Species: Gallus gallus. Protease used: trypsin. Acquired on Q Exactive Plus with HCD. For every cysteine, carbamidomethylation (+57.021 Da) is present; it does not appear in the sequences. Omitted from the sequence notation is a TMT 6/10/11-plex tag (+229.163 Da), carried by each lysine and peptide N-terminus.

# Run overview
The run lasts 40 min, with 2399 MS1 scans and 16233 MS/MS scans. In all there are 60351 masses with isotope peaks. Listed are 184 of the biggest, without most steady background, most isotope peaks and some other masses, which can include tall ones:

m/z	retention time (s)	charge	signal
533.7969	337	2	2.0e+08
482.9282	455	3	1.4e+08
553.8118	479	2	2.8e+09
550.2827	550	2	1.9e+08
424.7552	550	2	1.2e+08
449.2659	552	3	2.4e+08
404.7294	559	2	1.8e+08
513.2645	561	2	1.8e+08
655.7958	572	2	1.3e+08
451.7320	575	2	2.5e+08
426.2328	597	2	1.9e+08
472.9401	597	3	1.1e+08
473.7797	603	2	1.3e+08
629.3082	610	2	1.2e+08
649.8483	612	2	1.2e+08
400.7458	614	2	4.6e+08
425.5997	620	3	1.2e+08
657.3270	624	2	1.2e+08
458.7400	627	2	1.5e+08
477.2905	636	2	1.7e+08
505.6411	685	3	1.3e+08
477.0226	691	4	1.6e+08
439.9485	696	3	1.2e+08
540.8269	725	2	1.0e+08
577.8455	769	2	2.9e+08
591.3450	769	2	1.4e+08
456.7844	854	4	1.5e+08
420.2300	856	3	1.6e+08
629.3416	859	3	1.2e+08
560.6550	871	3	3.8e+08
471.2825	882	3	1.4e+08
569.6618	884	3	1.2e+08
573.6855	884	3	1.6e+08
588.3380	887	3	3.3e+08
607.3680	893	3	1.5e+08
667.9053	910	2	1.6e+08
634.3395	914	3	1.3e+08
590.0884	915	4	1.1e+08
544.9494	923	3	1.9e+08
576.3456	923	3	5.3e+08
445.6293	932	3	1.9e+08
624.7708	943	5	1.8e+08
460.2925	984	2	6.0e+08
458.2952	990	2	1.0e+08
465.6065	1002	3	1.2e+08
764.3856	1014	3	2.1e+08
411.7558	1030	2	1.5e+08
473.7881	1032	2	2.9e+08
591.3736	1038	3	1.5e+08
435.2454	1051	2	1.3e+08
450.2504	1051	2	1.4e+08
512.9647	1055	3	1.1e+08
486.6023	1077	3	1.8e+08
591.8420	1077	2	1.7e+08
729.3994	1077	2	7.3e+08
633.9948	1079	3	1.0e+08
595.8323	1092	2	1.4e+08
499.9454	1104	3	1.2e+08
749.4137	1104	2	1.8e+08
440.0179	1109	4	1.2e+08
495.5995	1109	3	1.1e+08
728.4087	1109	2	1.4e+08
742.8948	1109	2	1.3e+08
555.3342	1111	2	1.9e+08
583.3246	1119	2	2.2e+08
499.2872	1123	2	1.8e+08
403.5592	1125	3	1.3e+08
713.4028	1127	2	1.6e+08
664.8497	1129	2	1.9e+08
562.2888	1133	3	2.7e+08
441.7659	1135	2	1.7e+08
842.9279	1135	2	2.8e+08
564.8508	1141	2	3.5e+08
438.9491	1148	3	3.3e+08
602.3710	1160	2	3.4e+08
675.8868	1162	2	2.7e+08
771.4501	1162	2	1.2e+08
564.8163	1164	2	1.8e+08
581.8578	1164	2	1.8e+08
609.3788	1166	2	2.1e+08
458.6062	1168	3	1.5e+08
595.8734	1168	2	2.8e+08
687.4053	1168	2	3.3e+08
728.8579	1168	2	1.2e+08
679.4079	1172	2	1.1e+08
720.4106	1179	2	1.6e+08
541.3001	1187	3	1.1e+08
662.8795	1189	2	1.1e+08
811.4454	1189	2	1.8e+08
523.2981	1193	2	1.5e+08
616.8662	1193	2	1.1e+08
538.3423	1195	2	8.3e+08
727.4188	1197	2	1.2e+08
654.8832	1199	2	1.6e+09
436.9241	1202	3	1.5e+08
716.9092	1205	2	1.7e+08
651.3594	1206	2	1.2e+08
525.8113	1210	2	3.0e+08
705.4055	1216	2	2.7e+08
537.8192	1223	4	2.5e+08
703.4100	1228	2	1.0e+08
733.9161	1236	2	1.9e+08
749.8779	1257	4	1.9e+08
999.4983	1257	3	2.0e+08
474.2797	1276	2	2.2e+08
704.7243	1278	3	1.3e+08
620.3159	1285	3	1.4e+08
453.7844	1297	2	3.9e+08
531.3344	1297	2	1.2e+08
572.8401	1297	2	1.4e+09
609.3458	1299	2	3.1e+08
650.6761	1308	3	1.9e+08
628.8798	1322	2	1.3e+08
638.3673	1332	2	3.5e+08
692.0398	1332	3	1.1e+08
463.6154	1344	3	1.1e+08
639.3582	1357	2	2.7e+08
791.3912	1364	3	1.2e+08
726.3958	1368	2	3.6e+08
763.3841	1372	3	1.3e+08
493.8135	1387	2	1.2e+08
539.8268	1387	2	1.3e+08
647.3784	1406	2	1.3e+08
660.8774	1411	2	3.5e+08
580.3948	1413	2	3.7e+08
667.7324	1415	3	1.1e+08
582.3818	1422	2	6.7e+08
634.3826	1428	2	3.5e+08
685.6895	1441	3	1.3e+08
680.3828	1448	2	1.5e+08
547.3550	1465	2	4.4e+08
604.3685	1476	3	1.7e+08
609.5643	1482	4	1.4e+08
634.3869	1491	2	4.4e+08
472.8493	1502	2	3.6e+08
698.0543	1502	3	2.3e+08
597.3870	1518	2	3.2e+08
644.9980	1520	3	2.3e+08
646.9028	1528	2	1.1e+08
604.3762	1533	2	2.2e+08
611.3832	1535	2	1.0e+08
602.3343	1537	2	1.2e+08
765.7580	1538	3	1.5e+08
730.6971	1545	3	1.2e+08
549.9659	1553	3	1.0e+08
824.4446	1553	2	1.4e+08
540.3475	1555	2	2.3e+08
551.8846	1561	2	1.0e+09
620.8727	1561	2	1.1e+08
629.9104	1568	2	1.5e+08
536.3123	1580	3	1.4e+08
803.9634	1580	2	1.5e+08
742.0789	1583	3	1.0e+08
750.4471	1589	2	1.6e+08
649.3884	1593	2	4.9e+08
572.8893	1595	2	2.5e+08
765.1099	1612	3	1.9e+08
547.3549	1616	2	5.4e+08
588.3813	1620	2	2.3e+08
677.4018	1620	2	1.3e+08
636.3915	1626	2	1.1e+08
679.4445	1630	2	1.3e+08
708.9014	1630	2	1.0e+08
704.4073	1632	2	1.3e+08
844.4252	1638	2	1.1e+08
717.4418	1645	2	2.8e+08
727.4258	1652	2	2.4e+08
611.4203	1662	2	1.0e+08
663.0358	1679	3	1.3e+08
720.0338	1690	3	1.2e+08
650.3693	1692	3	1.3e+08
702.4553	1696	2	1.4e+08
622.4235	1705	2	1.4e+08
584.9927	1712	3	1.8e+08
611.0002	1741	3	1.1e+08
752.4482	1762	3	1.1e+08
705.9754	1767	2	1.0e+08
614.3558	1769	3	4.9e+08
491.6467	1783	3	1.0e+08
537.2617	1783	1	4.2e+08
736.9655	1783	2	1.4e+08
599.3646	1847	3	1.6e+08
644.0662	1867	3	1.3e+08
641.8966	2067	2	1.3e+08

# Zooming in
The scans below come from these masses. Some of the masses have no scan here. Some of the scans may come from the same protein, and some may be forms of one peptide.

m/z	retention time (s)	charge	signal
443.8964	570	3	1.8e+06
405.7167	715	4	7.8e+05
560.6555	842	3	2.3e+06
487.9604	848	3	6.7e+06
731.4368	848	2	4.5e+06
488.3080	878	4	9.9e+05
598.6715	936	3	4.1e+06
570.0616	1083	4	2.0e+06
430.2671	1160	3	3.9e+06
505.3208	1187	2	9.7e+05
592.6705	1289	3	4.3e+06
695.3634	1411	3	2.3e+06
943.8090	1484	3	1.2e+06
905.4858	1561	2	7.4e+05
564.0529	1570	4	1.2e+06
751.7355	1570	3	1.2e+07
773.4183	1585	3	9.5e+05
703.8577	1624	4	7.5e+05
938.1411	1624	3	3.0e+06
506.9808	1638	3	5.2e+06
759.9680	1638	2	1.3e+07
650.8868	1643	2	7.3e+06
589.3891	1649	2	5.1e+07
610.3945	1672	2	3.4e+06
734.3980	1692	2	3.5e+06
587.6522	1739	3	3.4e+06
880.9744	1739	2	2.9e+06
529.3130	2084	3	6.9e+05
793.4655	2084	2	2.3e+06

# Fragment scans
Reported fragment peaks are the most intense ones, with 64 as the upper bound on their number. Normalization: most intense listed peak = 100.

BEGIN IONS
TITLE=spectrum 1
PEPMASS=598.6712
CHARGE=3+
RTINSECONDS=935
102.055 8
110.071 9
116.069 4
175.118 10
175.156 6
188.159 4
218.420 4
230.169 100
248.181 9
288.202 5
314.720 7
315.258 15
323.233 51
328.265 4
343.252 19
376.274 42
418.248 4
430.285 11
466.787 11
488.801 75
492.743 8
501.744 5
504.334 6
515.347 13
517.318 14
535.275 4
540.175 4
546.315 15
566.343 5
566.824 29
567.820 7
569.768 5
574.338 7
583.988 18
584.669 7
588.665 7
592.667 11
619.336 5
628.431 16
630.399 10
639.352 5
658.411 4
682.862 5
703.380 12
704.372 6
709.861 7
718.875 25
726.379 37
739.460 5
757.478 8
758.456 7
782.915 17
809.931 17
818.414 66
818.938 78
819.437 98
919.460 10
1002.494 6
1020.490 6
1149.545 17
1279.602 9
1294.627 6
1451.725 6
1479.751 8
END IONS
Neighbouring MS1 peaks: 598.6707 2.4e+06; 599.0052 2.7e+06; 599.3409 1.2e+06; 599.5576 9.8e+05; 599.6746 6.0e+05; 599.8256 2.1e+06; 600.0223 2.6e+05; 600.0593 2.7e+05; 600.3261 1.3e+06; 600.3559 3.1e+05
Explained peaks: 376.27 -> y1 +K, 323.23 -> y3^2+ +LR, 488.80 -> y6^2+ +TTE, 546.32 -> y7^2+ +D, 639.35 -> y9^2+ +GE, 682.86 -> y10^2+ +S, 726.38 -> y11^2+ +S, 343.25 -> b1 +L, 430.29 -> b2 +S, 517.32 -> b3 +S, 574.34 -> b4 +G, 703.38 -> b5 +E, 818.41 -> b6 +D, 919.46 -> b7 +T, 1020.49 -> b8 +T, 1149.55 -> b9 +E, 709.86 -> b11^2+ +LR, 515.35 -> y2-NH3, 628.43 -> y3-NH3, 314.72 -> y3-NH3^2+, 757.48 -> y4-NH3, 1002.49 -> b8-H2O, 315.26 -> a1, 592.67 -> precursor-H2O^3+, 102.06 -> imm E, 230.17 -> cleaved tag
Proposed sequence: LSSGEDTTELRK (high, 99%)
Protein: RNA binding motif protein 27 (RBM27, F1NM59)

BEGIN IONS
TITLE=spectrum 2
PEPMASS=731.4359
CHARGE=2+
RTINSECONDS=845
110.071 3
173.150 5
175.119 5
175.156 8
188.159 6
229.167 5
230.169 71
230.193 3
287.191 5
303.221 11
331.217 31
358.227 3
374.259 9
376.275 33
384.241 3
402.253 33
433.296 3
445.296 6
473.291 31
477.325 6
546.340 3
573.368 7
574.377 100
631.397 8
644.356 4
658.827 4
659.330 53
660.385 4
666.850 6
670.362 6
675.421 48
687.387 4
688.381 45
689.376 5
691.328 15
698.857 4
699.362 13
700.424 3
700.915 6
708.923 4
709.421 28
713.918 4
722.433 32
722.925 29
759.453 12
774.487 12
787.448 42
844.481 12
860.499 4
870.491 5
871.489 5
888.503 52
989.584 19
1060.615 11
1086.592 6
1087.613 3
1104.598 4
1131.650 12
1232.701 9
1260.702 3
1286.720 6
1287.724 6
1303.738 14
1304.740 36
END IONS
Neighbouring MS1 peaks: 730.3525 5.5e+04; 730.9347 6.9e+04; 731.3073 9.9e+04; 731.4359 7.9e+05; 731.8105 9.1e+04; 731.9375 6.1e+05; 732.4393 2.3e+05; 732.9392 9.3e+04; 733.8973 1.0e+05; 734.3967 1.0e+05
Explained peaks: 376.28 -> y1 +K, 477.33 -> y2 +T, 574.38 -> y3 +P, 675.42 -> y4 +T, 774.49 -> y5 +V, 989.58 -> y7 +TN, 1060.62 -> y8 +A, 1131.65 -> y9 +A, 331.22 -> b1 +T, 402.25 -> b2 +A, 473.29 -> b3 +A, 688.38 -> b5 +TN, 787.45 -> b6 +V, 888.50 -> b7 +T, 1086.59 -> b9 +PT, 384.24 -> b2-H2O, 670.36 -> b5-H2O, 870.49 -> b7-H2O, 303.22 -> a1, 374.26 -> a2, 445.30 -> a3, 660.39 -> a5, 759.45 -> a6, 860.50 -> a7, 722.43 -> precursor-H2O^2+, 722.93 -> precursor-NH3^2+, 230.17 -> cleaved tag, 871.49 -> b7-H2O isotope
Proposed sequence: TAATNVTPTK (high, 99%)
Protein: E3 SUMO-protein ligase RanBP2 (LOC776067, A0A8V0YU42)

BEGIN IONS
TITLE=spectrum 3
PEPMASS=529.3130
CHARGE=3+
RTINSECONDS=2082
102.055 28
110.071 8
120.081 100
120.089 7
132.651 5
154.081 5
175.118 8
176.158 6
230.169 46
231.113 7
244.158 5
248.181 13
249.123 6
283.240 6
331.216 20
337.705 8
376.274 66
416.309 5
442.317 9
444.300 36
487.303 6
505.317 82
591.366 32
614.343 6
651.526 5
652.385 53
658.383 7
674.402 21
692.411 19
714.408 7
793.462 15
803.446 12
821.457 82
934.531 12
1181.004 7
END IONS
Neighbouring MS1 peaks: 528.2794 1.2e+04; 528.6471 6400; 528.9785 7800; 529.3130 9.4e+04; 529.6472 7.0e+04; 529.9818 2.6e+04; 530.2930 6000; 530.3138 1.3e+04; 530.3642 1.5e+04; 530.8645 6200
Explained peaks: 376.27 -> y1 +K, 505.32 -> y2 +E, 652.39 -> y3 +F, 331.22 -> b1 +T, 444.30 -> b2 +I, 591.37 -> b3 +F, 692.41 -> b4 +T, 821.46 -> b5 +E, 934.53 -> b6 +L, 487.30 -> y2-H2O, 244.16 -> y2-H2O^2+, 674.40 -> b4-H2O, 803.45 -> b5-H2O, 416.31 -> a2, 793.46 -> precursor^2+, 231.11 -> internal FT-H2O, 249.12 -> internal FT, 102.06 -> imm E, 120.08 -> imm F, 230.17 -> cleaved tag
Proposed sequence: TIFTELFEK (high, 99%)
Protein: Casein kinase I isoform gamma-1 (CSNK1G1, Q5ZJS0)

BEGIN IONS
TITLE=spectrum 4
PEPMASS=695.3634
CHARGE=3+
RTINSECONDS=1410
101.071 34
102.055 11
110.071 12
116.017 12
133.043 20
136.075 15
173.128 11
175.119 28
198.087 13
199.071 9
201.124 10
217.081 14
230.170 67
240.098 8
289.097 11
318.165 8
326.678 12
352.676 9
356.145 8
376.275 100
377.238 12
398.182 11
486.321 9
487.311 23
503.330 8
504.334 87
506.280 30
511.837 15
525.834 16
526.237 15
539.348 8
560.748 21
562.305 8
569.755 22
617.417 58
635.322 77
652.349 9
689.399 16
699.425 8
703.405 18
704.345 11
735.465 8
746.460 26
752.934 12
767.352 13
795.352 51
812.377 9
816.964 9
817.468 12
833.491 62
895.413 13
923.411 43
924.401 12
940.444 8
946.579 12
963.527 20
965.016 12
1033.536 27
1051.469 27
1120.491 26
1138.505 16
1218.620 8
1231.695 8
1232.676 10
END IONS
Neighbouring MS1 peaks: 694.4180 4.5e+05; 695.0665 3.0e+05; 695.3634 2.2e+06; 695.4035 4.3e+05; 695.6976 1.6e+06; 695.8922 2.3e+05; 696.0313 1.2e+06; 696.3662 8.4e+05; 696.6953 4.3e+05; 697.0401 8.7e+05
Explained peaks: 376.28 -> y1 +K, 504.33 -> y2 +Q, 617.42 -> y3 +L, 746.46 -> y4 +E, 833.49 -> y5 +S, 946.58 -> y6 +L, 377.24 -> b1 +F, 506.28 -> b2 +E, 635.32 -> b3 +E, 795.35 -> b4 +C, 923.41 -> b5 +Q, 1051.47 -> b6 +Q, 1138.51 -> b7 +S, 486.32 -> y2-H2O, 487.31 -> y2-NH3, 1120.49 -> b7-H2O, 895.41 -> a5, 173.13 -> internal SL-CO, 199.07 -> internal SE-H2O, 201.12 -> internal SL, 217.08 -> internal SE, 289.10 -> internal CQ, 101.07 -> imm Q, 102.06 -> imm E, 133.04 -> imm C(cam), 230.17 -> cleaved tag
Proposed sequence: FEECQQSLSELQK (high, 99%)
Protein: E3 SUMO-protein ligase RanBP2 (LOC776067, A0A8V0YU42)

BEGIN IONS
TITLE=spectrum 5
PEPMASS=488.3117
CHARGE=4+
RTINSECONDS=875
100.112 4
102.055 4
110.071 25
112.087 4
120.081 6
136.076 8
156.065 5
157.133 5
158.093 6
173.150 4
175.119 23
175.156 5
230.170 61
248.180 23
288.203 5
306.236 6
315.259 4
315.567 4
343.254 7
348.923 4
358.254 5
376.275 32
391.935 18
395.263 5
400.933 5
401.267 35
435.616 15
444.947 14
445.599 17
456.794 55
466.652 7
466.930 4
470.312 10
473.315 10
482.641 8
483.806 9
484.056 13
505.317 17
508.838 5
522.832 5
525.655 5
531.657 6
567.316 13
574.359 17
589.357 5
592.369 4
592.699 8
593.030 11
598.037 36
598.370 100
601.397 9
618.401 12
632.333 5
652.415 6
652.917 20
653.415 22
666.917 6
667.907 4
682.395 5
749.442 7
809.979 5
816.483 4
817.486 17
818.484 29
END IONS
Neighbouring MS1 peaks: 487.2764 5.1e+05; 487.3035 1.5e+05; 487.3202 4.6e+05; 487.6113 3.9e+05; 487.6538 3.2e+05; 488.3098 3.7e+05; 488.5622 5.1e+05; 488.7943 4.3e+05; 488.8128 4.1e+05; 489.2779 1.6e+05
Explained peaks: 376.28 -> y1 +K, 505.32 -> y2 +E, 618.40 -> y3 +L, 749.44 -> y4 +M, 315.57 -> b2^3+ +KK, 358.25 -> b3^3+ +Q, 601.40 -> b4^2+ +E, 401.27 -> b4^3+, 666.92 -> b5^2+ +M, 444.95 -> b5^3+, 482.64 -> b6^3+ +L, 525.66 -> b7^3+ +E, 483.81 -> precursor-H2O^4+, 484.06 -> precursor-NH3^4+, 102.06 -> imm E, 230.17 -> cleaved tag
Proposed sequence: KKQEMLEK (fairly high, 90%)
Protein: RNA binding motif protein 27 (RBM27, F1NM59)

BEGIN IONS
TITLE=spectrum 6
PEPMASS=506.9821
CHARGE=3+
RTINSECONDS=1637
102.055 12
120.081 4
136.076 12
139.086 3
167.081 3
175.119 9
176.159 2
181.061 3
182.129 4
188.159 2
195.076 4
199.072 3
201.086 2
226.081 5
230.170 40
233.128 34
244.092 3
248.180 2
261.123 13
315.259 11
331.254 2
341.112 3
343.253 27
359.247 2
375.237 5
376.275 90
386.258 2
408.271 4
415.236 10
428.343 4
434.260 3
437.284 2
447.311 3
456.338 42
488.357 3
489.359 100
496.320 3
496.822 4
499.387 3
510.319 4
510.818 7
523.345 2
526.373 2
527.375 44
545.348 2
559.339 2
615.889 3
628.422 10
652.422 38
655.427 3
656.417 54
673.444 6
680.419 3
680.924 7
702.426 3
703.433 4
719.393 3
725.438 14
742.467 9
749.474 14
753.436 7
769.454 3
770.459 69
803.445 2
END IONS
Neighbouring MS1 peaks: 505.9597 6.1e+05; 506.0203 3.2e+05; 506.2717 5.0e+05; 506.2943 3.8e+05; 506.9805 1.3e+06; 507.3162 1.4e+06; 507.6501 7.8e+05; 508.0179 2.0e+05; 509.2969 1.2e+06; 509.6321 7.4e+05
Explained peaks: 376.28 -> y1 +K, 489.36 -> y2 +I, 652.42 -> y3 +Y, 749.47 -> y4 +P, 375.24 -> y4^2+, 343.25 -> b1 +L, 456.34 -> b2 +L, 527.38 -> b3 +A, 656.42 -> b4 +E, 770.46 -> b5 +N, 359.25 -> y1-NH3, 753.44 -> b5-NH3, 315.26 -> a1, 428.34 -> a2, 628.42 -> a4, 742.47 -> a5, 201.09 -> internal AE, 226.08 -> internal EN-H2O, 233.13 -> internal PY-CO, 244.09 -> internal EN, 261.12 -> internal PY, 102.06 -> imm E, 136.08 -> imm Y, 230.17 -> cleaved tag
Proposed sequence: LLAENPYIK (high, 99%)
Protein: AP-3 complex subunit delta-1 (AP3D1, A0A8V1AAZ3)

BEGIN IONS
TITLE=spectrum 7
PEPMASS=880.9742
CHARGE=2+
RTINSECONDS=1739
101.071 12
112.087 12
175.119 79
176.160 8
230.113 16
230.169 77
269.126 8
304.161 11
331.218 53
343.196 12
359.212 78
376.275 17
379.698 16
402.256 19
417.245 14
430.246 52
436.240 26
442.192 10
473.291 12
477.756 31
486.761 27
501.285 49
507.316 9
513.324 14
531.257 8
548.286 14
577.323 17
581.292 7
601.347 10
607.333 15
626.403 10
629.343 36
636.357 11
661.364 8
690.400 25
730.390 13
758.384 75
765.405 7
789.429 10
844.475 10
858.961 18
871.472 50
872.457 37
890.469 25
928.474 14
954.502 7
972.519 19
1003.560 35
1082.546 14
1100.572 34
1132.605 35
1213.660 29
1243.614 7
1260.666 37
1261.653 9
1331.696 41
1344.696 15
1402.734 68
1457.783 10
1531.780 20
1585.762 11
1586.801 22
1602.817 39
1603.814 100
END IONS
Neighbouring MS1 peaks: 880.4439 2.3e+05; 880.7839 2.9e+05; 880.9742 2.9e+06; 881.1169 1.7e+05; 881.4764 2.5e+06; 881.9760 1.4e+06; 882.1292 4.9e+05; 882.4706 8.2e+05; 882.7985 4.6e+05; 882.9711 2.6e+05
Explained peaks: 175.12 -> y1 +R, 304.16 -> y2 +E, 417.25 -> y3 +I, 548.29 -> y4 +M, 661.36 -> y5 +L, 789.43 -> y6 +Q, 890.47 -> y7 +T, 1003.56 -> y8 +I, 1132.61 -> y9 +E, 1260.67 -> y10 +Q, 1331.70 -> y11 +A, 1402.73 -> y12 +A, 359.21 -> b1 +E, 430.25 -> b2 +A, 501.29 -> b3 +A, 629.34 -> b4 +Q, 758.38 -> b5 +E, 871.47 -> b6 +I, 972.52 -> b7 +T, 1100.57 -> b8 +Q, 1213.66 -> b9 +L, 1344.70 -> b10 +M, 1457.78 -> b11 +I, 531.26 -> y4-NH3, 954.50 -> b7-H2O, 331.22 -> a1, 402.26 -> a2, 473.29 -> a3, 601.35 -> a4, 730.39 -> a5, 872.46 -> precursor-NH3^2+, 230.11 -> internal TQ, 343.20 -> internal ITQ, 101.07 -> imm Q, 112.09 -> imm R-NH3, 230.17 -> cleaved tag
Proposed sequence: EAAQEITQLMIER (high, 99%)
Protein: AP-3 complex subunit delta-1 (AP3D1, A0A8V1AAZ3)

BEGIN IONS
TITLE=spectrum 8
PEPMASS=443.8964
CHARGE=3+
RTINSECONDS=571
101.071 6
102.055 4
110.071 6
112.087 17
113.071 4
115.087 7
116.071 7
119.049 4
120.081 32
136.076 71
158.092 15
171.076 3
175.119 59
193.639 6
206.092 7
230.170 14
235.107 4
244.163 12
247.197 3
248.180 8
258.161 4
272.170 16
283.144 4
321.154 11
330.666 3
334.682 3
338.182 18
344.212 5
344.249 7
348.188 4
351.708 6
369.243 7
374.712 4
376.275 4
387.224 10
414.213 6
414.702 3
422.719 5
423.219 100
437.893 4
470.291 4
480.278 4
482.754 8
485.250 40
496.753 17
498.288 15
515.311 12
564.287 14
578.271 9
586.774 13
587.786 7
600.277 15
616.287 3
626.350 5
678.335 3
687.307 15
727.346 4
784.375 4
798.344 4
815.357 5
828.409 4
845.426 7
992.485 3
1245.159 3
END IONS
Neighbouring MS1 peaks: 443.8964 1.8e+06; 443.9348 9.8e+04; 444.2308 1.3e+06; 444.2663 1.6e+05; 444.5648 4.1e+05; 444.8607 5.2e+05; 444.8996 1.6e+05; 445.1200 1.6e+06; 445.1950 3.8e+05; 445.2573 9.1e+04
Explained peaks: 175.12 -> y1 +R, 338.18 -> y2 +Y, 485.25 -> y3 +F, 600.28 -> y4 +D, 687.31 -> y5 +S, 193.64 -> b1^2+ +R, 515.31 -> b2 +E, 258.16 -> b2^2+, 845.43 -> b5 +QSD, 423.22 -> b5^2+, 496.75 -> b6^2+ +F, 158.09 -> y1-NH3, 321.15 -> y2-NH3, 798.34 -> y6-NH3, 498.29 -> b2-NH3, 626.35 -> b3-NH3, 828.41 -> b5-NH3, 414.21 -> b5-H2O^2+, 414.70 -> b5-NH3^2+, 437.89 -> precursor-H2O^3+, 101.07 -> imm Q, 102.06 -> imm E, 112.09 -> imm R-NH3, 120.08 -> imm F, 136.08 -> imm Y, 230.17 -> cleaved tag
Proposed sequence: REQSDFYR (high, 99%)
Protein: DNA helicase (A0A8V0X742)

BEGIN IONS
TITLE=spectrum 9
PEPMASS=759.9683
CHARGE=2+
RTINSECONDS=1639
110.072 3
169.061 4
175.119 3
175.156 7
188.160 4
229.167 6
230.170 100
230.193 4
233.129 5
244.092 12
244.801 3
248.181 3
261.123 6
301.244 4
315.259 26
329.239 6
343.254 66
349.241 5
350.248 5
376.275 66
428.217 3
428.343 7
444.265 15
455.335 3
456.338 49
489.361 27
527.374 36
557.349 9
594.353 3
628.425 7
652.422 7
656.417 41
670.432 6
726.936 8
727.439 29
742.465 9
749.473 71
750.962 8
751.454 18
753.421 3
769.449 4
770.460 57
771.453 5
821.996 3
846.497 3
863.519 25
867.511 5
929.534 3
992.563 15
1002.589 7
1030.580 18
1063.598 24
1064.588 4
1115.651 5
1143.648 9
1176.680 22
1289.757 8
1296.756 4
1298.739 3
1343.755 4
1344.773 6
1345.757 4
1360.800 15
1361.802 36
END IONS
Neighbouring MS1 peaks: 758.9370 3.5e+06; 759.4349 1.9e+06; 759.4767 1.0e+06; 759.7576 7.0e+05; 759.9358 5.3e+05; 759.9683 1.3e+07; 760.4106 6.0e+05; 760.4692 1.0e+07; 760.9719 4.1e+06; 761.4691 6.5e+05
Same neutral mass as scan 6, at another charge and at about the same time. The peaks in common include that scan's b2, b3, b4, b5, y1, y2, y3 and y4.
Explained peaks: 376.28 -> y1 +K, 489.36 -> y2 +I, 652.42 -> y3 +Y, 749.47 -> y4 +P, 863.52 -> y5 +N, 992.56 -> y6 +E, 1063.60 -> y7 +A, 1176.68 -> y8 +L, 343.25 -> b1 +L, 456.34 -> b2 +L, 527.37 -> b3 +A, 656.42 -> b4 +E, 770.46 -> b5 +N, 867.51 -> b6 +P, 1030.58 -> b7 +Y, 846.50 -> y5-NH3, 315.26 -> a1, 428.34 -> a2, 628.43 -> a4, 742.47 -> a5, 750.96 -> precursor-H2O^2+, 751.45 -> precursor-NH3^2+, 233.13 -> internal PY-CO, 244.09 -> internal EN, 261.12 -> internal PY, 230.17 -> cleaved tag
Proposed sequence: LLAENPYIK (high, 99%)
Protein: AP-3 complex subunit delta-1 (AP3D1, A0A8V1AAZ3)

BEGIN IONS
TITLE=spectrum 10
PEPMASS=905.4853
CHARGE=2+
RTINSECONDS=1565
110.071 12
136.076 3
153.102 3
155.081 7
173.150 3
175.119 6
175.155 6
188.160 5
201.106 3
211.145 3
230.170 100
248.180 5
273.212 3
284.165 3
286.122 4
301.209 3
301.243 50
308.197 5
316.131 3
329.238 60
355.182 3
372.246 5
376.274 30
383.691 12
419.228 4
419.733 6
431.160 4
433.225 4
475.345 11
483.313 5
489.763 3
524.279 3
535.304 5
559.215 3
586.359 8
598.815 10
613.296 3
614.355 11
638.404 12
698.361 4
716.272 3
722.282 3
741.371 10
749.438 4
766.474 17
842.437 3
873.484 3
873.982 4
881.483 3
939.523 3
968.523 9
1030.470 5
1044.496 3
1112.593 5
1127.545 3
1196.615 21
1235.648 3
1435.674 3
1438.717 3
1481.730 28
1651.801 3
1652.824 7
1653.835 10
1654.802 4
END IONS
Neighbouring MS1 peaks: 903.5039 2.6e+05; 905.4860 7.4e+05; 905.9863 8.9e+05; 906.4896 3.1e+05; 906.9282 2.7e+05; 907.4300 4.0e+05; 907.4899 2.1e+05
Explained peaks: 376.27 -> y1 +K, 475.35 -> y2 +V, 638.40 -> y3 +Y, 766.47 -> y4 +Q, 881.48 -> y5 +D, 968.52 -> y6 +S, 1196.62 -> y8 +PM, 598.82 -> y8^2+, 1481.73 -> y11 +PGM, 741.37 -> y11^2+, 329.24 -> b1 +V, 483.31 -> b3 +PG, 614.36 -> b4 +M, 842.44 -> b6 +PM, 1044.50 -> b8 +SD, 749.44 -> y4-NH3, 301.24 -> a1, 586.36 -> a4, 155.08 -> internal PG, 286.12 -> internal PGM, 316.13 -> internal PMS, 431.16 -> internal PMSD, 559.22 -> internal PMSDQ, 722.28 -> internal PMSDQY, 136.08 -> imm Y, 230.17 -> cleaved tag
Proposed sequence: VPGMPMSDQYVK (high, 99%)
Protein: AP-3 complex subunit delta-1 (AP3D1, A0A8V1AAZ3)

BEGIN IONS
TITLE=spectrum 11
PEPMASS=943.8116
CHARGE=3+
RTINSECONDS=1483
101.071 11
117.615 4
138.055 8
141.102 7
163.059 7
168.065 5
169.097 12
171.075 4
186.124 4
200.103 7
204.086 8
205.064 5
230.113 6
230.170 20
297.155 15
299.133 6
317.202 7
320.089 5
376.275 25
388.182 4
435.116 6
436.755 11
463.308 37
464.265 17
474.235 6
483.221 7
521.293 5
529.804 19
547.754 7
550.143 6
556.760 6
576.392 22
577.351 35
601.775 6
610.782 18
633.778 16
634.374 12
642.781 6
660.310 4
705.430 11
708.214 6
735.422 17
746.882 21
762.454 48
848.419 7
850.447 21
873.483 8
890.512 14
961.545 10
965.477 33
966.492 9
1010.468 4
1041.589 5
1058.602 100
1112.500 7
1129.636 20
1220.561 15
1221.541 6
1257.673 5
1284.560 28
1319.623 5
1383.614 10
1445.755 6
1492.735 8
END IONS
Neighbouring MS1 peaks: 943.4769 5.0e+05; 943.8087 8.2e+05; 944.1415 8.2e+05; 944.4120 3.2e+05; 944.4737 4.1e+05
Explained peaks: 376.28 -> y1 +K, 463.31 -> y2 +S, 576.39 -> y3 +L, 705.43 -> y4 +E, 762.45 -> y5 +G, 890.51 -> y6 +Q, 961.55 -> y7 +A, 1058.60 -> y8 +P, 529.80 -> y8^2+, 1129.64 -> y9 +A, 1445.76 -> y12 +STQ, 317.20 -> b1 +S, 464.27 -> b2 +F, 577.35 -> b3 +L, 634.37 -> b4 +G, 735.42 -> b5 +T, 850.45 -> b6 +D, 965.48 -> b7 +D, 1112.50 -> b8 +M[Oxidation], 1284.56 -> b10 +GD, 1383.61 -> b11 +V, 873.48 -> y6-NH3, 436.76 -> y6-H2O^2+, 1041.59 -> y8-NH3, 521.29 -> y8-NH3^2+, 1220.56 -> b10-CH4SO, 1319.62 -> b11-CH4SO, 141.10 -> internal AP-CO, 169.10 -> internal AP, 200.10 -> internal QA, 205.06 -> internal M[Oxidation]G, 230.11 -> internal TQ, 297.16 -> internal QAP, 320.09 -> internal DM[Oxidation]G, 388.18 -> internal STQA, 435.12 -> internal DDM[Oxidation]G, 483.22 -> internal PAQGE, 101.07 -> imm Q, 230.17 -> cleaved tag
Proposed sequence: SFLGTDDM[Oxidation]GDVSTQAPAQGELSK via the M+1 peak (fairly high, 90%)
Protein: E3 SUMO-protein ligase RanBP2 (LOC776067, A0A8V0YU42)

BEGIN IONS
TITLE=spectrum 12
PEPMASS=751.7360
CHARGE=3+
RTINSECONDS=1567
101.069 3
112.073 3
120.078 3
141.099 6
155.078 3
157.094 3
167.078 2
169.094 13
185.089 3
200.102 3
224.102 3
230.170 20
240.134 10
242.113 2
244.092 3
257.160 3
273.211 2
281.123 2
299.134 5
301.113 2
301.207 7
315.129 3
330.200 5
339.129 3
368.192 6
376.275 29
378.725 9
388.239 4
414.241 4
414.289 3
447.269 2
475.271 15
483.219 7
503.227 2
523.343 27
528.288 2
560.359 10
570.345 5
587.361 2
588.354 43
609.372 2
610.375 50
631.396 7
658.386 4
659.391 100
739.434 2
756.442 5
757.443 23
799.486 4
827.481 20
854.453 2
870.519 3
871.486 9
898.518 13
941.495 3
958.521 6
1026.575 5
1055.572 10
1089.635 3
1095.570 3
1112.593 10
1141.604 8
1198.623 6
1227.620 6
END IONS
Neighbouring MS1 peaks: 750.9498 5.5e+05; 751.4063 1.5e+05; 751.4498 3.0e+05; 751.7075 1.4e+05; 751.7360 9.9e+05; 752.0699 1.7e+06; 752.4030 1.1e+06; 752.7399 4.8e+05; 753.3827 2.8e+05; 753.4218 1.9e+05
Explained peaks: 376.28 -> y1 +K, 523.34 -> y2 +F, 610.38 -> y3 +S, 757.44 -> y4 +F, 871.49 -> y5 +N, 958.52 -> y6 +S, 1055.57 -> y7 +P, 528.29 -> y7^2+, 1112.59 -> y8 +G, 1227.62 -> y9 +D, 301.21 -> b1 +A, 388.24 -> b2 +S, 475.27 -> b3 +S, 588.35 -> b4 +L, 659.39 -> b5 +A, 756.44 -> b6 +P, 827.48 -> b7 +A, 898.52 -> b8 +A, 1026.58 -> b9 +Q, 1141.60 -> b10 +D, 1198.62 -> b11 +G, 739.43 -> y4-H2O, 854.45 -> y5-NH3, 941.50 -> y6-NH3, 1095.57 -> y8-NH3, 570.35 -> b4-H2O, 273.21 -> a1, 560.36 -> a4, 631.40 -> a5, 799.49 -> a7, 870.52 -> a8, 200.10 -> internal AQ, 224.10 -> internal GPS-H2O, 240.13 -> internal APA, 242.11 -> internal GPS, 244.09 -> internal QD, 281.12 -> internal PSN-H2O, 299.13 -> internal PSN, 301.11 -> internal QDG, 315.13 -> internal AQD, 368.19 -> internal PAAQ, 483.22 -> internal PAAQD, 230.17 -> cleaved tag
Proposed sequence: ASSLAPAAQDGPSNFSFK (high, 99%)
Protein: E3 SUMO-protein ligase RanBP2 (LOC776067, A0A8V0YU42)

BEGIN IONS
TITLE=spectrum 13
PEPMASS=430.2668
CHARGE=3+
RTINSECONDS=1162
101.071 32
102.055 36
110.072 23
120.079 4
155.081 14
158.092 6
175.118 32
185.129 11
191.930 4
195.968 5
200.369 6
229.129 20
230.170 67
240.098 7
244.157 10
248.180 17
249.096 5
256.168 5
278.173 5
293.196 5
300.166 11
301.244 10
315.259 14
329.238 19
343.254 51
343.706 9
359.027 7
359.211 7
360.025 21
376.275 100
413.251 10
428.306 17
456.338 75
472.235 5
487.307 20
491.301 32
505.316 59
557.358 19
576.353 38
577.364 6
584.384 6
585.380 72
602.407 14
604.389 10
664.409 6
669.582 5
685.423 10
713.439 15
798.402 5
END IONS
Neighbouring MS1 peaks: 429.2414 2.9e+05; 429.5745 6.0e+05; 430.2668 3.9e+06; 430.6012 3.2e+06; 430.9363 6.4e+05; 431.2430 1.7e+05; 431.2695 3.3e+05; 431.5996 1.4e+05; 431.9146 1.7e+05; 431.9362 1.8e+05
Explained peaks: 376.28 -> y1 +K, 505.32 -> y2 +E, 576.35 -> y3 +A, 343.25 -> b1 +I, 456.34 -> b2 +L, 585.38 -> b3 +E, 713.44 -> b4 +Q, 487.31 -> y2-H2O, 244.16 -> y2-H2O^2+, 343.71 -> y4-H2O^2+, 315.26 -> a1, 101.07 -> imm Q, 102.06 -> imm E, 230.17 -> cleaved tag
Proposed sequence: ILEQAEK (fairly high, 85%) / IIEQAEK (very low, 10%)
Protein: E3 SUMO-protein ligase RanBP2 (LOC776067, A0A8V0YU42)

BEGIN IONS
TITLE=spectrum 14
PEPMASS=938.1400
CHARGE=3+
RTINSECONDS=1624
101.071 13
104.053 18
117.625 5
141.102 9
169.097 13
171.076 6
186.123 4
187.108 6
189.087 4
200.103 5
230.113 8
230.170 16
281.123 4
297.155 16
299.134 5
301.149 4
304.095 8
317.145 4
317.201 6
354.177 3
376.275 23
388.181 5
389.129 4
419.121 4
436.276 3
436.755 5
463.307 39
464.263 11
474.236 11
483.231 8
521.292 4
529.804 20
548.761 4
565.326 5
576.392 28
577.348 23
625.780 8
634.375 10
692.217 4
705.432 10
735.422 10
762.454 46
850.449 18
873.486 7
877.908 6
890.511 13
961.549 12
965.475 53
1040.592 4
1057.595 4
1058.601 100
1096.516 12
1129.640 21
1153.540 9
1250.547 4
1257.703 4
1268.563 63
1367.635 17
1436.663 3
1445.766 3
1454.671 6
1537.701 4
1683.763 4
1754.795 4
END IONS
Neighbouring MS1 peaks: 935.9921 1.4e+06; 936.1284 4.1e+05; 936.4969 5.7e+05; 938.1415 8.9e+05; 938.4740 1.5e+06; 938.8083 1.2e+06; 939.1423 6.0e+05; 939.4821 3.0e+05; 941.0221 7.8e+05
Explained peaks: 376.28 -> y1 +K, 463.31 -> y2 +S, 576.39 -> y3 +L, 705.43 -> y4 +E, 762.45 -> y5 +G, 890.51 -> y6 +Q, 961.55 -> y7 +A, 1058.60 -> y8 +P, 529.80 -> y8^2+, 1129.64 -> y9 +A, 565.33 -> y9^2+, 1257.70 -> y10 +Q, 1445.77 -> y12 +ST, 317.20 -> b1 +S, 577.35 -> b3 +FL, 634.38 -> b4 +G, 735.42 -> b5 +T, 850.45 -> b6 +D, 965.48 -> b7 +D, 1096.52 -> b8 +M, 1153.54 -> b9 +G, 1268.56 -> b10 +D, 1367.64 -> b11 +V, 1454.67 -> b12 +S, 1683.76 -> b14 +TQ, 1754.80 -> b15 +A, 873.49 -> y6-NH3, 436.76 -> y6-H2O^2+, 1040.59 -> y8-H2O, 521.29 -> y8-NH3^2+, 1250.55 -> b10-H2O, 1436.66 -> b12-H2O, 1537.70 -> b13-H2O, 436.28 -> a2, 141.10 -> internal AP-CO, 169.10 -> internal AP, 171.08 -> internal ST-H2O, 187.11 -> internal VS, 189.09 -> internal ST, 200.10 -> internal QA, 230.11 -> internal TQ, 297.16 -> internal QAP, 299.13 -> internal STQ-H2O, 301.15 -> internal TQA, 304.10 -> internal DMG, 317.15 -> internal STQ, 354.18 -> internal PAQG, 388.18 -> internal STQA, 389.13 -> internal GTDD, 419.12 -> internal DDMG, 101.07 -> imm Q, 104.05 -> imm M, 230.17 -> cleaved tag
Proposed sequence: SFLGTDDMGDVSTQAPAQGELSK (high, 99%)
Protein: E3 SUMO-protein ligase RanBP2 (LOC776067, A0A8V0YU42)

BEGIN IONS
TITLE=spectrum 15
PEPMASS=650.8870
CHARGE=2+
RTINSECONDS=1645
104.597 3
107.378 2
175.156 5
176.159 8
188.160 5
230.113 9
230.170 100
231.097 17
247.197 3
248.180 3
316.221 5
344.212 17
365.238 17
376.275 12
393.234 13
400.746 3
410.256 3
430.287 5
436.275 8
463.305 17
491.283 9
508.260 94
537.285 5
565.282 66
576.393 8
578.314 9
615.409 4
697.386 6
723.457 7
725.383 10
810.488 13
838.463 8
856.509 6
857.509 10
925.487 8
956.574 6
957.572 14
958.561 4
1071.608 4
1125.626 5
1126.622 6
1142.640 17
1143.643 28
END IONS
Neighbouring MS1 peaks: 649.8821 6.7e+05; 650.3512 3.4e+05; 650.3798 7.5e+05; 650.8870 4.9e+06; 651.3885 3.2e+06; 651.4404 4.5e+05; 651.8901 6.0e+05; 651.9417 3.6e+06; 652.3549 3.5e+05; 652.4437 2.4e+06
Explained peaks: 376.28 -> y1 +K, 463.31 -> y2 +S, 576.39 -> y3 +L, 723.46 -> y4 +F, 810.49 -> y5 +S, 957.57 -> y6 +F, 344.21 -> b1 +N, 491.28 -> b2 +F, 578.31 -> b3 +S, 725.38 -> b4 +F, 838.46 -> b5 +L, 925.49 -> b6 +S, 316.22 -> a1, 697.39 -> a4, 230.17 -> cleaved tag
Proposed sequence: NFSFLSK (high, 99%)
Protein: DNA helicase (A0A8V0X742)

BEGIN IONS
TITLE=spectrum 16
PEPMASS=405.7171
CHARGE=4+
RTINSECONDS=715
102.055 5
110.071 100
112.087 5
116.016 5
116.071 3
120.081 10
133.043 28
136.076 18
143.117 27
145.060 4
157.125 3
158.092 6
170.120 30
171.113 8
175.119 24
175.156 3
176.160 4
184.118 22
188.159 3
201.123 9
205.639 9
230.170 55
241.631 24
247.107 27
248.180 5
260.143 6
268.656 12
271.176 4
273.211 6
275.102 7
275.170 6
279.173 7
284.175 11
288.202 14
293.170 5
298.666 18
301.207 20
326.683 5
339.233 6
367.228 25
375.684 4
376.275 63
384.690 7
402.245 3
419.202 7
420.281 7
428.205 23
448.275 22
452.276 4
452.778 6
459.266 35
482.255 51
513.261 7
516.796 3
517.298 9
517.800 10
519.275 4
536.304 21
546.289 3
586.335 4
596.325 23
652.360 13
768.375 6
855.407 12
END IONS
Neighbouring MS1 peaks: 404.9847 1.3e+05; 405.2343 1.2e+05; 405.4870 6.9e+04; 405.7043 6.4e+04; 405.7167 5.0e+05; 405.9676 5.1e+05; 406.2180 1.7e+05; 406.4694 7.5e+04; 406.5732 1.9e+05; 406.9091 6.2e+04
Explained peaks: 175.12 -> y1 +R, 288.20 -> y2 +L, 402.25 -> y3 +N, 459.27 -> y4 +G, 596.33 -> y5 +H, 298.67 -> y5^2+, 768.38 -> y7 +GD, 384.69 -> y7^2+, 855.41 -> y8 +S, 428.21 -> y8^2+, 513.26 -> y10^2+ +GL, 367.23 -> b1 +H, 184.12 -> b1^2+, 482.26 -> b2 +D, 241.63 -> b2^2+, 652.36 -> b4 +LG, 326.68 -> b4^2+, 158.09 -> y1-NH3, 271.18 -> y2-NH3, 375.68 -> y7-H2O^2+, 419.20 -> y8-H2O^2+, 339.23 -> a1, 143.12 -> internal LG-CO, 145.06 -> internal SG, 171.11 -> internal LG, 201.12 -> internal LS, 110.07 -> imm H, 112.09 -> imm R-NH3, 230.17 -> cleaved tag
Proposed sequence: HDLGLSGDHGNLR (high, 99%)
Protein: Adhesion G-protein coupled receptor G2 (ADGRG2, A0A8V0XHP7)

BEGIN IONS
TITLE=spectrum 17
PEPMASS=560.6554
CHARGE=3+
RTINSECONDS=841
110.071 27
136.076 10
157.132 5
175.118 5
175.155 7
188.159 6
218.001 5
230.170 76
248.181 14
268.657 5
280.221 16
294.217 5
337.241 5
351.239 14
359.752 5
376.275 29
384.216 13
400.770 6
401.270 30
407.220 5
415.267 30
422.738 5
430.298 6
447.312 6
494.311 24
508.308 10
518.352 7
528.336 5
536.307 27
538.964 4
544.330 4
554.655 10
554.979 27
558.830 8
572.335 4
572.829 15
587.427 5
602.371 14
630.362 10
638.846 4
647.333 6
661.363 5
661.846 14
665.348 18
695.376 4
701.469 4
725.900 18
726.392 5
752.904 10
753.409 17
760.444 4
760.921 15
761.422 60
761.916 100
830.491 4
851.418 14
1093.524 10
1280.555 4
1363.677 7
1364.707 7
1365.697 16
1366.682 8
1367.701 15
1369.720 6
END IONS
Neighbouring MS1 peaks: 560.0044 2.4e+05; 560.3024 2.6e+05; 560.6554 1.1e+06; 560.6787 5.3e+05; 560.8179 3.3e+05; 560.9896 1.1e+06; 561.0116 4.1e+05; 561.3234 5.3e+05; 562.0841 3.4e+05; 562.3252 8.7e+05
Explained peaks: 376.28 -> y1 +K, 536.31 -> y2 +C, 268.66 -> y2^2+, 665.35 -> y3 +E, 1093.52 -> y6 +NQW, 587.43 -> b1 +K, 294.22 -> b1^2+, 701.47 -> b2 +N, 351.24 -> b2^2+, 415.27 -> b3^2+ +Q, 508.31 -> b4^2+ +W, 572.83 -> b5^2+ +E, 647.33 -> y3-H2O, 554.66 -> precursor-H2O^3+, 554.98 -> precursor-NH3^3+, 230.17 -> cleaved tag
Proposed sequence: KNQWECK (high, 99%)
Protein: E3 SUMO-protein ligase RanBP2 (LOC776067, A0A8V0YU42)

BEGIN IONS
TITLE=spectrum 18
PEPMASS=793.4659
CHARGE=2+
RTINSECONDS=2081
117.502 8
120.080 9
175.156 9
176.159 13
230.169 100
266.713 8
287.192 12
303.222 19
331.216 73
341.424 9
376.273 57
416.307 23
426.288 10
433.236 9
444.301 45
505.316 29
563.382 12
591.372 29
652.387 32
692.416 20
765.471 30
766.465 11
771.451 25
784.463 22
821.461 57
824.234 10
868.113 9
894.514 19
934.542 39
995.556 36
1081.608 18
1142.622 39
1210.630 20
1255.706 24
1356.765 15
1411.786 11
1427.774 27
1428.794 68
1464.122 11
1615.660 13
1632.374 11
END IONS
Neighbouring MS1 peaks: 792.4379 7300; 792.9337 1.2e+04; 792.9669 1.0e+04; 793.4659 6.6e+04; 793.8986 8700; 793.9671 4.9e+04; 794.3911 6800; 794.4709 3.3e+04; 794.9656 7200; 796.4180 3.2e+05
The same neutral mass as scan 3, at another charge and at about the same time. Shared peaks include scan 3's b2, b3, b4, b5, b6, y1, y2 and y3.
Explained peaks: 376.27 -> y1 +K, 505.32 -> y2 +E, 652.39 -> y3 +F, 765.47 -> y4 +L, 894.51 -> y5 +E, 995.56 -> y6 +T, 1142.62 -> y7 +F, 1255.71 -> y8 +I, 331.22 -> b1 +T, 444.30 -> b2 +I, 591.37 -> b3 +F, 692.42 -> b4 +T, 821.46 -> b5 +E, 934.54 -> b6 +L, 1081.61 -> b7 +F, 426.29 -> b2-H2O, 303.22 -> a1, 416.31 -> a2, 563.38 -> a3, 784.46 -> precursor-H2O^2+, 120.08 -> imm F, 230.17 -> cleaved tag
Proposed sequence: TIFTELFEK (high, 99%)
Protein: Casein kinase I isoform gamma-1 (CSNK1G1, Q5ZJS0)

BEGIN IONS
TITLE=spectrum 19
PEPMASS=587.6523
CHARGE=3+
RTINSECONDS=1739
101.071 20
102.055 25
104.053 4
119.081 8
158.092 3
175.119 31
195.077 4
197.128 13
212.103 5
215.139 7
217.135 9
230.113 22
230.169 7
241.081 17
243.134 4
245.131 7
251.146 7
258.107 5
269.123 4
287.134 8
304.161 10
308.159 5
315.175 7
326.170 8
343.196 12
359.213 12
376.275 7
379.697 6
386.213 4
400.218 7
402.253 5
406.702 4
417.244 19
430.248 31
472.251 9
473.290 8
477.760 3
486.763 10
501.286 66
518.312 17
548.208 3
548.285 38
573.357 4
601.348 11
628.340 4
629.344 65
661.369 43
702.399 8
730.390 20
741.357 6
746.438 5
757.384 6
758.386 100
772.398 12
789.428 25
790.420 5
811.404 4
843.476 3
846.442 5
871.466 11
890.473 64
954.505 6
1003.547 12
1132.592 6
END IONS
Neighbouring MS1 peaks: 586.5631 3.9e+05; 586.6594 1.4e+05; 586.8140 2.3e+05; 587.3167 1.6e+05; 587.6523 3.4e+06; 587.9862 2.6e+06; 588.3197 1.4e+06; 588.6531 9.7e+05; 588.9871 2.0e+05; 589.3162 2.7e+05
The same neutral mass as scan 7, at another charge and at about the same time. Shared peaks include scan 7's y1, y2, y3, y4, y5, y6, y7 and y9.
Explained peaks: 175.12 -> y1 +R, 304.16 -> y2 +E, 417.24 -> y3 +I, 548.29 -> y4 +M, 661.37 -> y5 +L, 789.43 -> y6 +Q, 890.47 -> y7 +T, 1132.59 -> y9 +EI, 359.21 -> b1 +E, 430.25 -> b2 +A, 501.29 -> b3 +A, 629.34 -> b4 +Q, 758.39 -> b5 +E, 871.47 -> b6 +I, 158.09 -> y1-NH3, 287.13 -> y2-NH3, 400.22 -> y3-NH3, 772.40 -> y6-NH3, 386.21 -> y6-H2O^2+, 741.36 -> b5-NH3, 954.51 -> b7-H2O, 402.25 -> a2, 473.29 -> a3, 601.35 -> a4, 730.39 -> a5, 843.48 -> a6, 197.13 -> internal IT-H2O, 212.10 -> internal TQ-H2O, 215.14 -> internal IT, 217.14 -> internal LM-CO, 230.11 -> internal TQ, 243.13 -> internal EI, 245.13 -> internal LM, 258.11 -> internal QE, 343.20 -> internal ITQ, 101.07 -> imm Q, 102.06 -> imm E, 104.05 -> imm M, 230.17 -> cleaved tag
Proposed sequence: EAAQEITQLMIER (high, 99%)
Protein: AP-3 complex subunit delta-1 (AP3D1, A0A8V1AAZ3)

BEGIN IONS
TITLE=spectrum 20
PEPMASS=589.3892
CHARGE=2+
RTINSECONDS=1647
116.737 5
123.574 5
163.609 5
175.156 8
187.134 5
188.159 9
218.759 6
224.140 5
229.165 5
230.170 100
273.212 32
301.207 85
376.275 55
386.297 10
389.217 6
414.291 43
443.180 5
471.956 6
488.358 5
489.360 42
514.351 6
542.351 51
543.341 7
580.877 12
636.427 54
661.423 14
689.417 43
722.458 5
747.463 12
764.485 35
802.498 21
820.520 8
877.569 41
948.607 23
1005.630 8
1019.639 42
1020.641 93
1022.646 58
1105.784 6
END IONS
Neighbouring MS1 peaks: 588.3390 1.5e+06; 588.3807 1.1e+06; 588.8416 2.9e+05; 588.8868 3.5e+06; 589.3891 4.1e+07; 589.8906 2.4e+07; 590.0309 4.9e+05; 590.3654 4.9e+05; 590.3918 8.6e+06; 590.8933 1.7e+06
Explained peaks: 376.28 -> y1 +K, 489.36 -> y2 +L, 636.43 -> y3 +F, 764.49 -> y5 +AG, 877.57 -> y6 +L, 301.21 -> b1 +A, 414.29 -> b2 +L, 542.35 -> b4 +AG, 689.42 -> b5 +F, 802.50 -> b6 +L, 747.46 -> y5-NH3, 273.21 -> a1, 386.30 -> a2, 514.35 -> a4, 661.42 -> a5, 580.88 -> precursor-NH3^2+, 389.22 -> internal LAGF, 230.17 -> cleaved tag
Proposed sequence: ALAGFLK (medium, 65%)
Protein: E3 SUMO-protein ligase RanBP2 (LOC776067, A0A8V0YU42), if the peptide is right

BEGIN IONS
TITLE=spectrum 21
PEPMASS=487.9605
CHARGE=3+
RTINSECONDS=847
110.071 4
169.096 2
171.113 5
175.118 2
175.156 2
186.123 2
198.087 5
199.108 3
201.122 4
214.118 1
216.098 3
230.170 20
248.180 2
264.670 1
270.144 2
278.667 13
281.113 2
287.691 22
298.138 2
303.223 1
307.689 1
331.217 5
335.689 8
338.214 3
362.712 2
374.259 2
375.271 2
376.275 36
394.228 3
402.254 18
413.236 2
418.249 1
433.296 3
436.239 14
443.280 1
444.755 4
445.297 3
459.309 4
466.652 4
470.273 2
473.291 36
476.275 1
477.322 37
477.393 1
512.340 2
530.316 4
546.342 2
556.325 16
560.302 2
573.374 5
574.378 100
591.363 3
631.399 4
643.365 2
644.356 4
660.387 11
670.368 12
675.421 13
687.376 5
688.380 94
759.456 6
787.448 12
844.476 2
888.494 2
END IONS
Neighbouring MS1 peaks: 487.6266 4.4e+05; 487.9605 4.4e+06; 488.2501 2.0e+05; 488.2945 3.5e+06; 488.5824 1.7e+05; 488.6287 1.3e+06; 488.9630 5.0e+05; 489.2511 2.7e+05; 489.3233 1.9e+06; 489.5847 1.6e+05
The same neutral mass as scan 2, at another charge and at about the same time. The peaks in common include scan 2's b3, b5, b6, b7, y1, y2, y3 and y4.
Explained peaks: 376.28 -> y1 +K, 477.32 -> y2 +T, 574.38 -> y3 +P, 287.69 -> y3^2+, 675.42 -> y4 +T, 338.21 -> y4^2+, 331.22 -> b1 +T, 402.25 -> b2 +A, 473.29 -> b3 +A, 688.38 -> b5 +TN, 787.45 -> b6 +V, 888.49 -> b7 +T, 459.31 -> y2-H2O, 556.33 -> b4-H2O, 670.37 -> b5-H2O, 303.22 -> a1, 374.26 -> a2, 445.30 -> a3, 660.39 -> a5, 759.46 -> a6, 171.11 -> internal TP-CO, 186.12 -> internal NV-CO, 198.09 -> internal TN-H2O, 199.11 -> internal TP, 201.12 -> internal VT, 214.12 -> internal NV, 216.10 -> internal TN, 230.17 -> cleaved tag
Proposed sequence: TAATNVTPTK (high, 99%)
Protein: E3 SUMO-protein ligase RanBP2 (LOC776067, A0A8V0YU42)

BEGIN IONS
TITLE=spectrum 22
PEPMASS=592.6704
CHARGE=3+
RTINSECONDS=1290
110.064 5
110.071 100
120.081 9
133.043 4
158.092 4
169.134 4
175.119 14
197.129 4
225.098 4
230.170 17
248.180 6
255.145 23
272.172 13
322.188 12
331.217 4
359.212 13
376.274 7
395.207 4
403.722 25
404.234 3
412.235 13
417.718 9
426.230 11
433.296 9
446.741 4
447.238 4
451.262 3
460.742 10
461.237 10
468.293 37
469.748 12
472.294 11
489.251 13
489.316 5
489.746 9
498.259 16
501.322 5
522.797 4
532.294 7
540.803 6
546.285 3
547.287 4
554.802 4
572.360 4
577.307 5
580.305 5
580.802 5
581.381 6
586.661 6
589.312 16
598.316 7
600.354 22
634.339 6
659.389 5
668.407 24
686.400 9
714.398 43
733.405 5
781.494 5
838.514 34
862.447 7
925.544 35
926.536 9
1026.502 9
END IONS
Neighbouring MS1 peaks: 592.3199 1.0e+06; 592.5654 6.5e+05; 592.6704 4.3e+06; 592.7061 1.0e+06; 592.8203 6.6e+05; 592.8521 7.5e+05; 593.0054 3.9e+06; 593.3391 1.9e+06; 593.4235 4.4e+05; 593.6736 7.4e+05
Explained peaks: 175.12 -> y1 +R, 272.17 -> y2 +P, 468.29 -> y4 +PV, 581.38 -> y5 +I, 668.41 -> y6 +S, 781.49 -> y7 +L, 838.51 -> y8 +G, 925.54 -> y9 +S, 359.21 -> b1 +E, 472.29 -> b2 +L, 600.35 -> b3 +Q, 714.40 -> b4 +N, 426.23 -> b5^2+ +H, 469.75 -> b6^2+ +S, 498.26 -> b7^2+ +G, 554.80 -> b8^2+ +L, 598.32 -> b9^2+ +S, 158.09 -> y1-NH3, 255.15 -> y2-NH3, 451.26 -> y4-NH3, 522.80 -> y10-H2O^2+, 417.72 -> b5-NH3^2+, 460.74 -> b6-H2O^2+, 461.24 -> b6-NH3^2+, 489.25 -> b7-H2O^2+, 489.75 -> b7-NH3^2+, 546.29 -> b8-NH3^2+, 589.31 -> b9-H2O^2+, 331.22 -> a1, 572.36 -> a3, 686.40 -> a4, 586.66 -> precursor-H2O^3+, 169.13 -> internal PV-CO, 197.13 -> internal PV, 225.10 -> internal HS, 395.21 -> internal HSGL, 110.07 -> imm H, 230.17 -> cleaved tag
Proposed sequence: ELQNHSGLSIPVPR (high, 99%)
Protein: DNA helicase (A0A8V0X742)

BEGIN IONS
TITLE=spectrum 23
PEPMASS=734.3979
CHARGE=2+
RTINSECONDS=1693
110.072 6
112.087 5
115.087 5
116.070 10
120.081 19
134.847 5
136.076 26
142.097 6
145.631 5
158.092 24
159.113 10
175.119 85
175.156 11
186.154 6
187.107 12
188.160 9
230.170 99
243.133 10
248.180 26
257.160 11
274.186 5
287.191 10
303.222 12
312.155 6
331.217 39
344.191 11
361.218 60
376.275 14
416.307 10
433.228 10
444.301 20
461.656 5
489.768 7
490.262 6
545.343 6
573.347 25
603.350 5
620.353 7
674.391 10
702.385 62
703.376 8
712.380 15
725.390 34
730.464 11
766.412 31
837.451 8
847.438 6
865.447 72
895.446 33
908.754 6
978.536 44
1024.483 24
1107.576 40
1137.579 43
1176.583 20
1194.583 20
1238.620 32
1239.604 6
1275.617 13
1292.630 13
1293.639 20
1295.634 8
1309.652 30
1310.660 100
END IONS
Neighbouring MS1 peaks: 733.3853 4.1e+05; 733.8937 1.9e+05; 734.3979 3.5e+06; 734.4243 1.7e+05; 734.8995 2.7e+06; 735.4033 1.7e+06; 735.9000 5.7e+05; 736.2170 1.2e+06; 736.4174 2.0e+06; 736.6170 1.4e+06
Explained peaks: 175.12 -> y1 +R, 274.19 -> y2 +V, 361.22 -> y3 +S, 490.26 -> y4 +E, 603.35 -> y5 +L, 766.41 -> y6 +Y, 895.45 -> y7 +E, 1024.48 -> y8 +E, 1137.58 -> y9 +L, 331.22 -> b1 +T, 444.30 -> b2 +L, 573.35 -> b3 +E, 702.39 -> b4 +E, 865.45 -> b5 +Y, 978.54 -> b6 +L, 1107.58 -> b7 +E, 158.09 -> y1-NH3, 257.16 -> y2-NH3, 344.19 -> y3-NH3, 847.44 -> b5-H2O, 1176.58 -> b8-H2O, 303.22 -> a1, 416.31 -> a2, 545.34 -> a3, 674.39 -> a4, 837.45 -> a5, 725.39 -> precursor-H2O^2+, 159.11 -> internal SV-CO, 187.11 -> internal SV, 243.13 -> internal LE, 112.09 -> imm R-NH3, 136.08 -> imm Y, 230.17 -> cleaved tag
Proposed sequence: TLEEYLESVR (high, 99%)
Protein: E3 SUMO-protein ligase RanBP2 (LOC776067, A0A8V0YU42)

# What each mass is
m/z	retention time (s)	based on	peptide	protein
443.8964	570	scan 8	REQSDFYR	DNA helicase (A0A8V0X742)
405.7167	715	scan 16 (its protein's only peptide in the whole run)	HDLGLSGDHGNLR	ADGRG2 (rests on one peptide)
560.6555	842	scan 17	KNQWECK	E3 SUMO-protein ligase RanBP2 (A0A8V0YU42)
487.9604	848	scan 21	TAATNVTPTK	E3 SUMO-protein ligase RanBP2 (A0A8V0YU42)
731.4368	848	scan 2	TAATNVTPTK	E3 SUMO-protein ligase RanBP2 (A0A8V0YU42)
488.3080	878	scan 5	KKQEMLEK	RBM27
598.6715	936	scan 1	LSSGEDTTELRK	RBM27
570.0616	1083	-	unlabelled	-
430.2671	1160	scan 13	ILEQAEK	E3 SUMO-protein ligase RanBP2 (A0A8V0YU42)
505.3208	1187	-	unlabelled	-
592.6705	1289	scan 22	ELQNHSGLSIPVPR	DNA helicase (A0A8V0X742)
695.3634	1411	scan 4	FEECQQSLSELQK	E3 SUMO-protein ligase RanBP2 (A0A8V0YU42)
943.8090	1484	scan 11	SFLGTDDM[Oxidation]GDVSTQAPAQGELSK via the M+1 peak	E3 SUMO-protein ligase RanBP2 (A0A8V0YU42)
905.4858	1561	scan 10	VPGMPMSDQYVK	AP3D1
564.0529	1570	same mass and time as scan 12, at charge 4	ASSLAPAAQDGPSNFSFK	E3 SUMO-protein ligase RanBP2 (A0A8V0YU42)
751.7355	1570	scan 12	ASSLAPAAQDGPSNFSFK	E3 SUMO-protein ligase RanBP2 (A0A8V0YU42)
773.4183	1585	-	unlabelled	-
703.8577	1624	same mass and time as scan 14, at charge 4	SFLGTDDMGDVSTQAPAQGELSK	E3 SUMO-protein ligase RanBP2 (A0A8V0YU42)
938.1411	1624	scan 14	SFLGTDDMGDVSTQAPAQGELSK	E3 SUMO-protein ligase RanBP2 (A0A8V0YU42)
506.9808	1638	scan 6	LLAENPYIK	AP3D1
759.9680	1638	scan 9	LLAENPYIK	AP3D1
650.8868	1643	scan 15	NFSFLSK	DNA helicase (A0A8V0X742)
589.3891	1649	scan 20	ALAGFLK (uncertain)	E3 SUMO-protein ligase RanBP2 (A0A8V0YU42), if the peptide is right
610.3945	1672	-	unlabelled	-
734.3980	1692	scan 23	TLEEYLESVR	E3 SUMO-protein ligase RanBP2 (A0A8V0YU42)
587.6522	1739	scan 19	EAAQEITQLMIER	AP3D1
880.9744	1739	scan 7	EAAQEITQLMIER	AP3D1
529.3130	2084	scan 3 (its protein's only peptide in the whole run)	TIFTELFEK	CSNK1G1 (rests on one peptide)
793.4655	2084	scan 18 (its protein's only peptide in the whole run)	TIFTELFEK	CSNK1G1 (rests on one peptide)

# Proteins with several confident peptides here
- Scans 1 and 5: 2 peptides of RNA binding motif protein 27 (RBM27, F1NM59). These scans cover residues 745-752 and 829-840 of its 1006 residues.
- Scans 2, 4, 11, 12, 13, 14, 17, 21 and 23: 7 peptides of E3 SUMO-protein ligase RanBP2 (LOC776067, A0A8V0YU42). These scans cover residues 211-220, 401-423, 893-902, 1389-1395, 2398-2422 and 2841-2853 of its 3028 residues. Scan 20 may belong here too.
- Scans 6, 7, 9, 10 and 19: 3 peptides of AP-3 complex subunit delta-1 (AP3D1, A0A8V1AAZ3). These scans cover residues 544-556, 715-726 and 964-972 of its 1193 residues.
- Scans 8, 15 and 22: 3 peptides of DNA helicase (A0A8V0X742). These scans cover residues 986-992, 1436-1449 and 1712-1719 of its 2005 residues.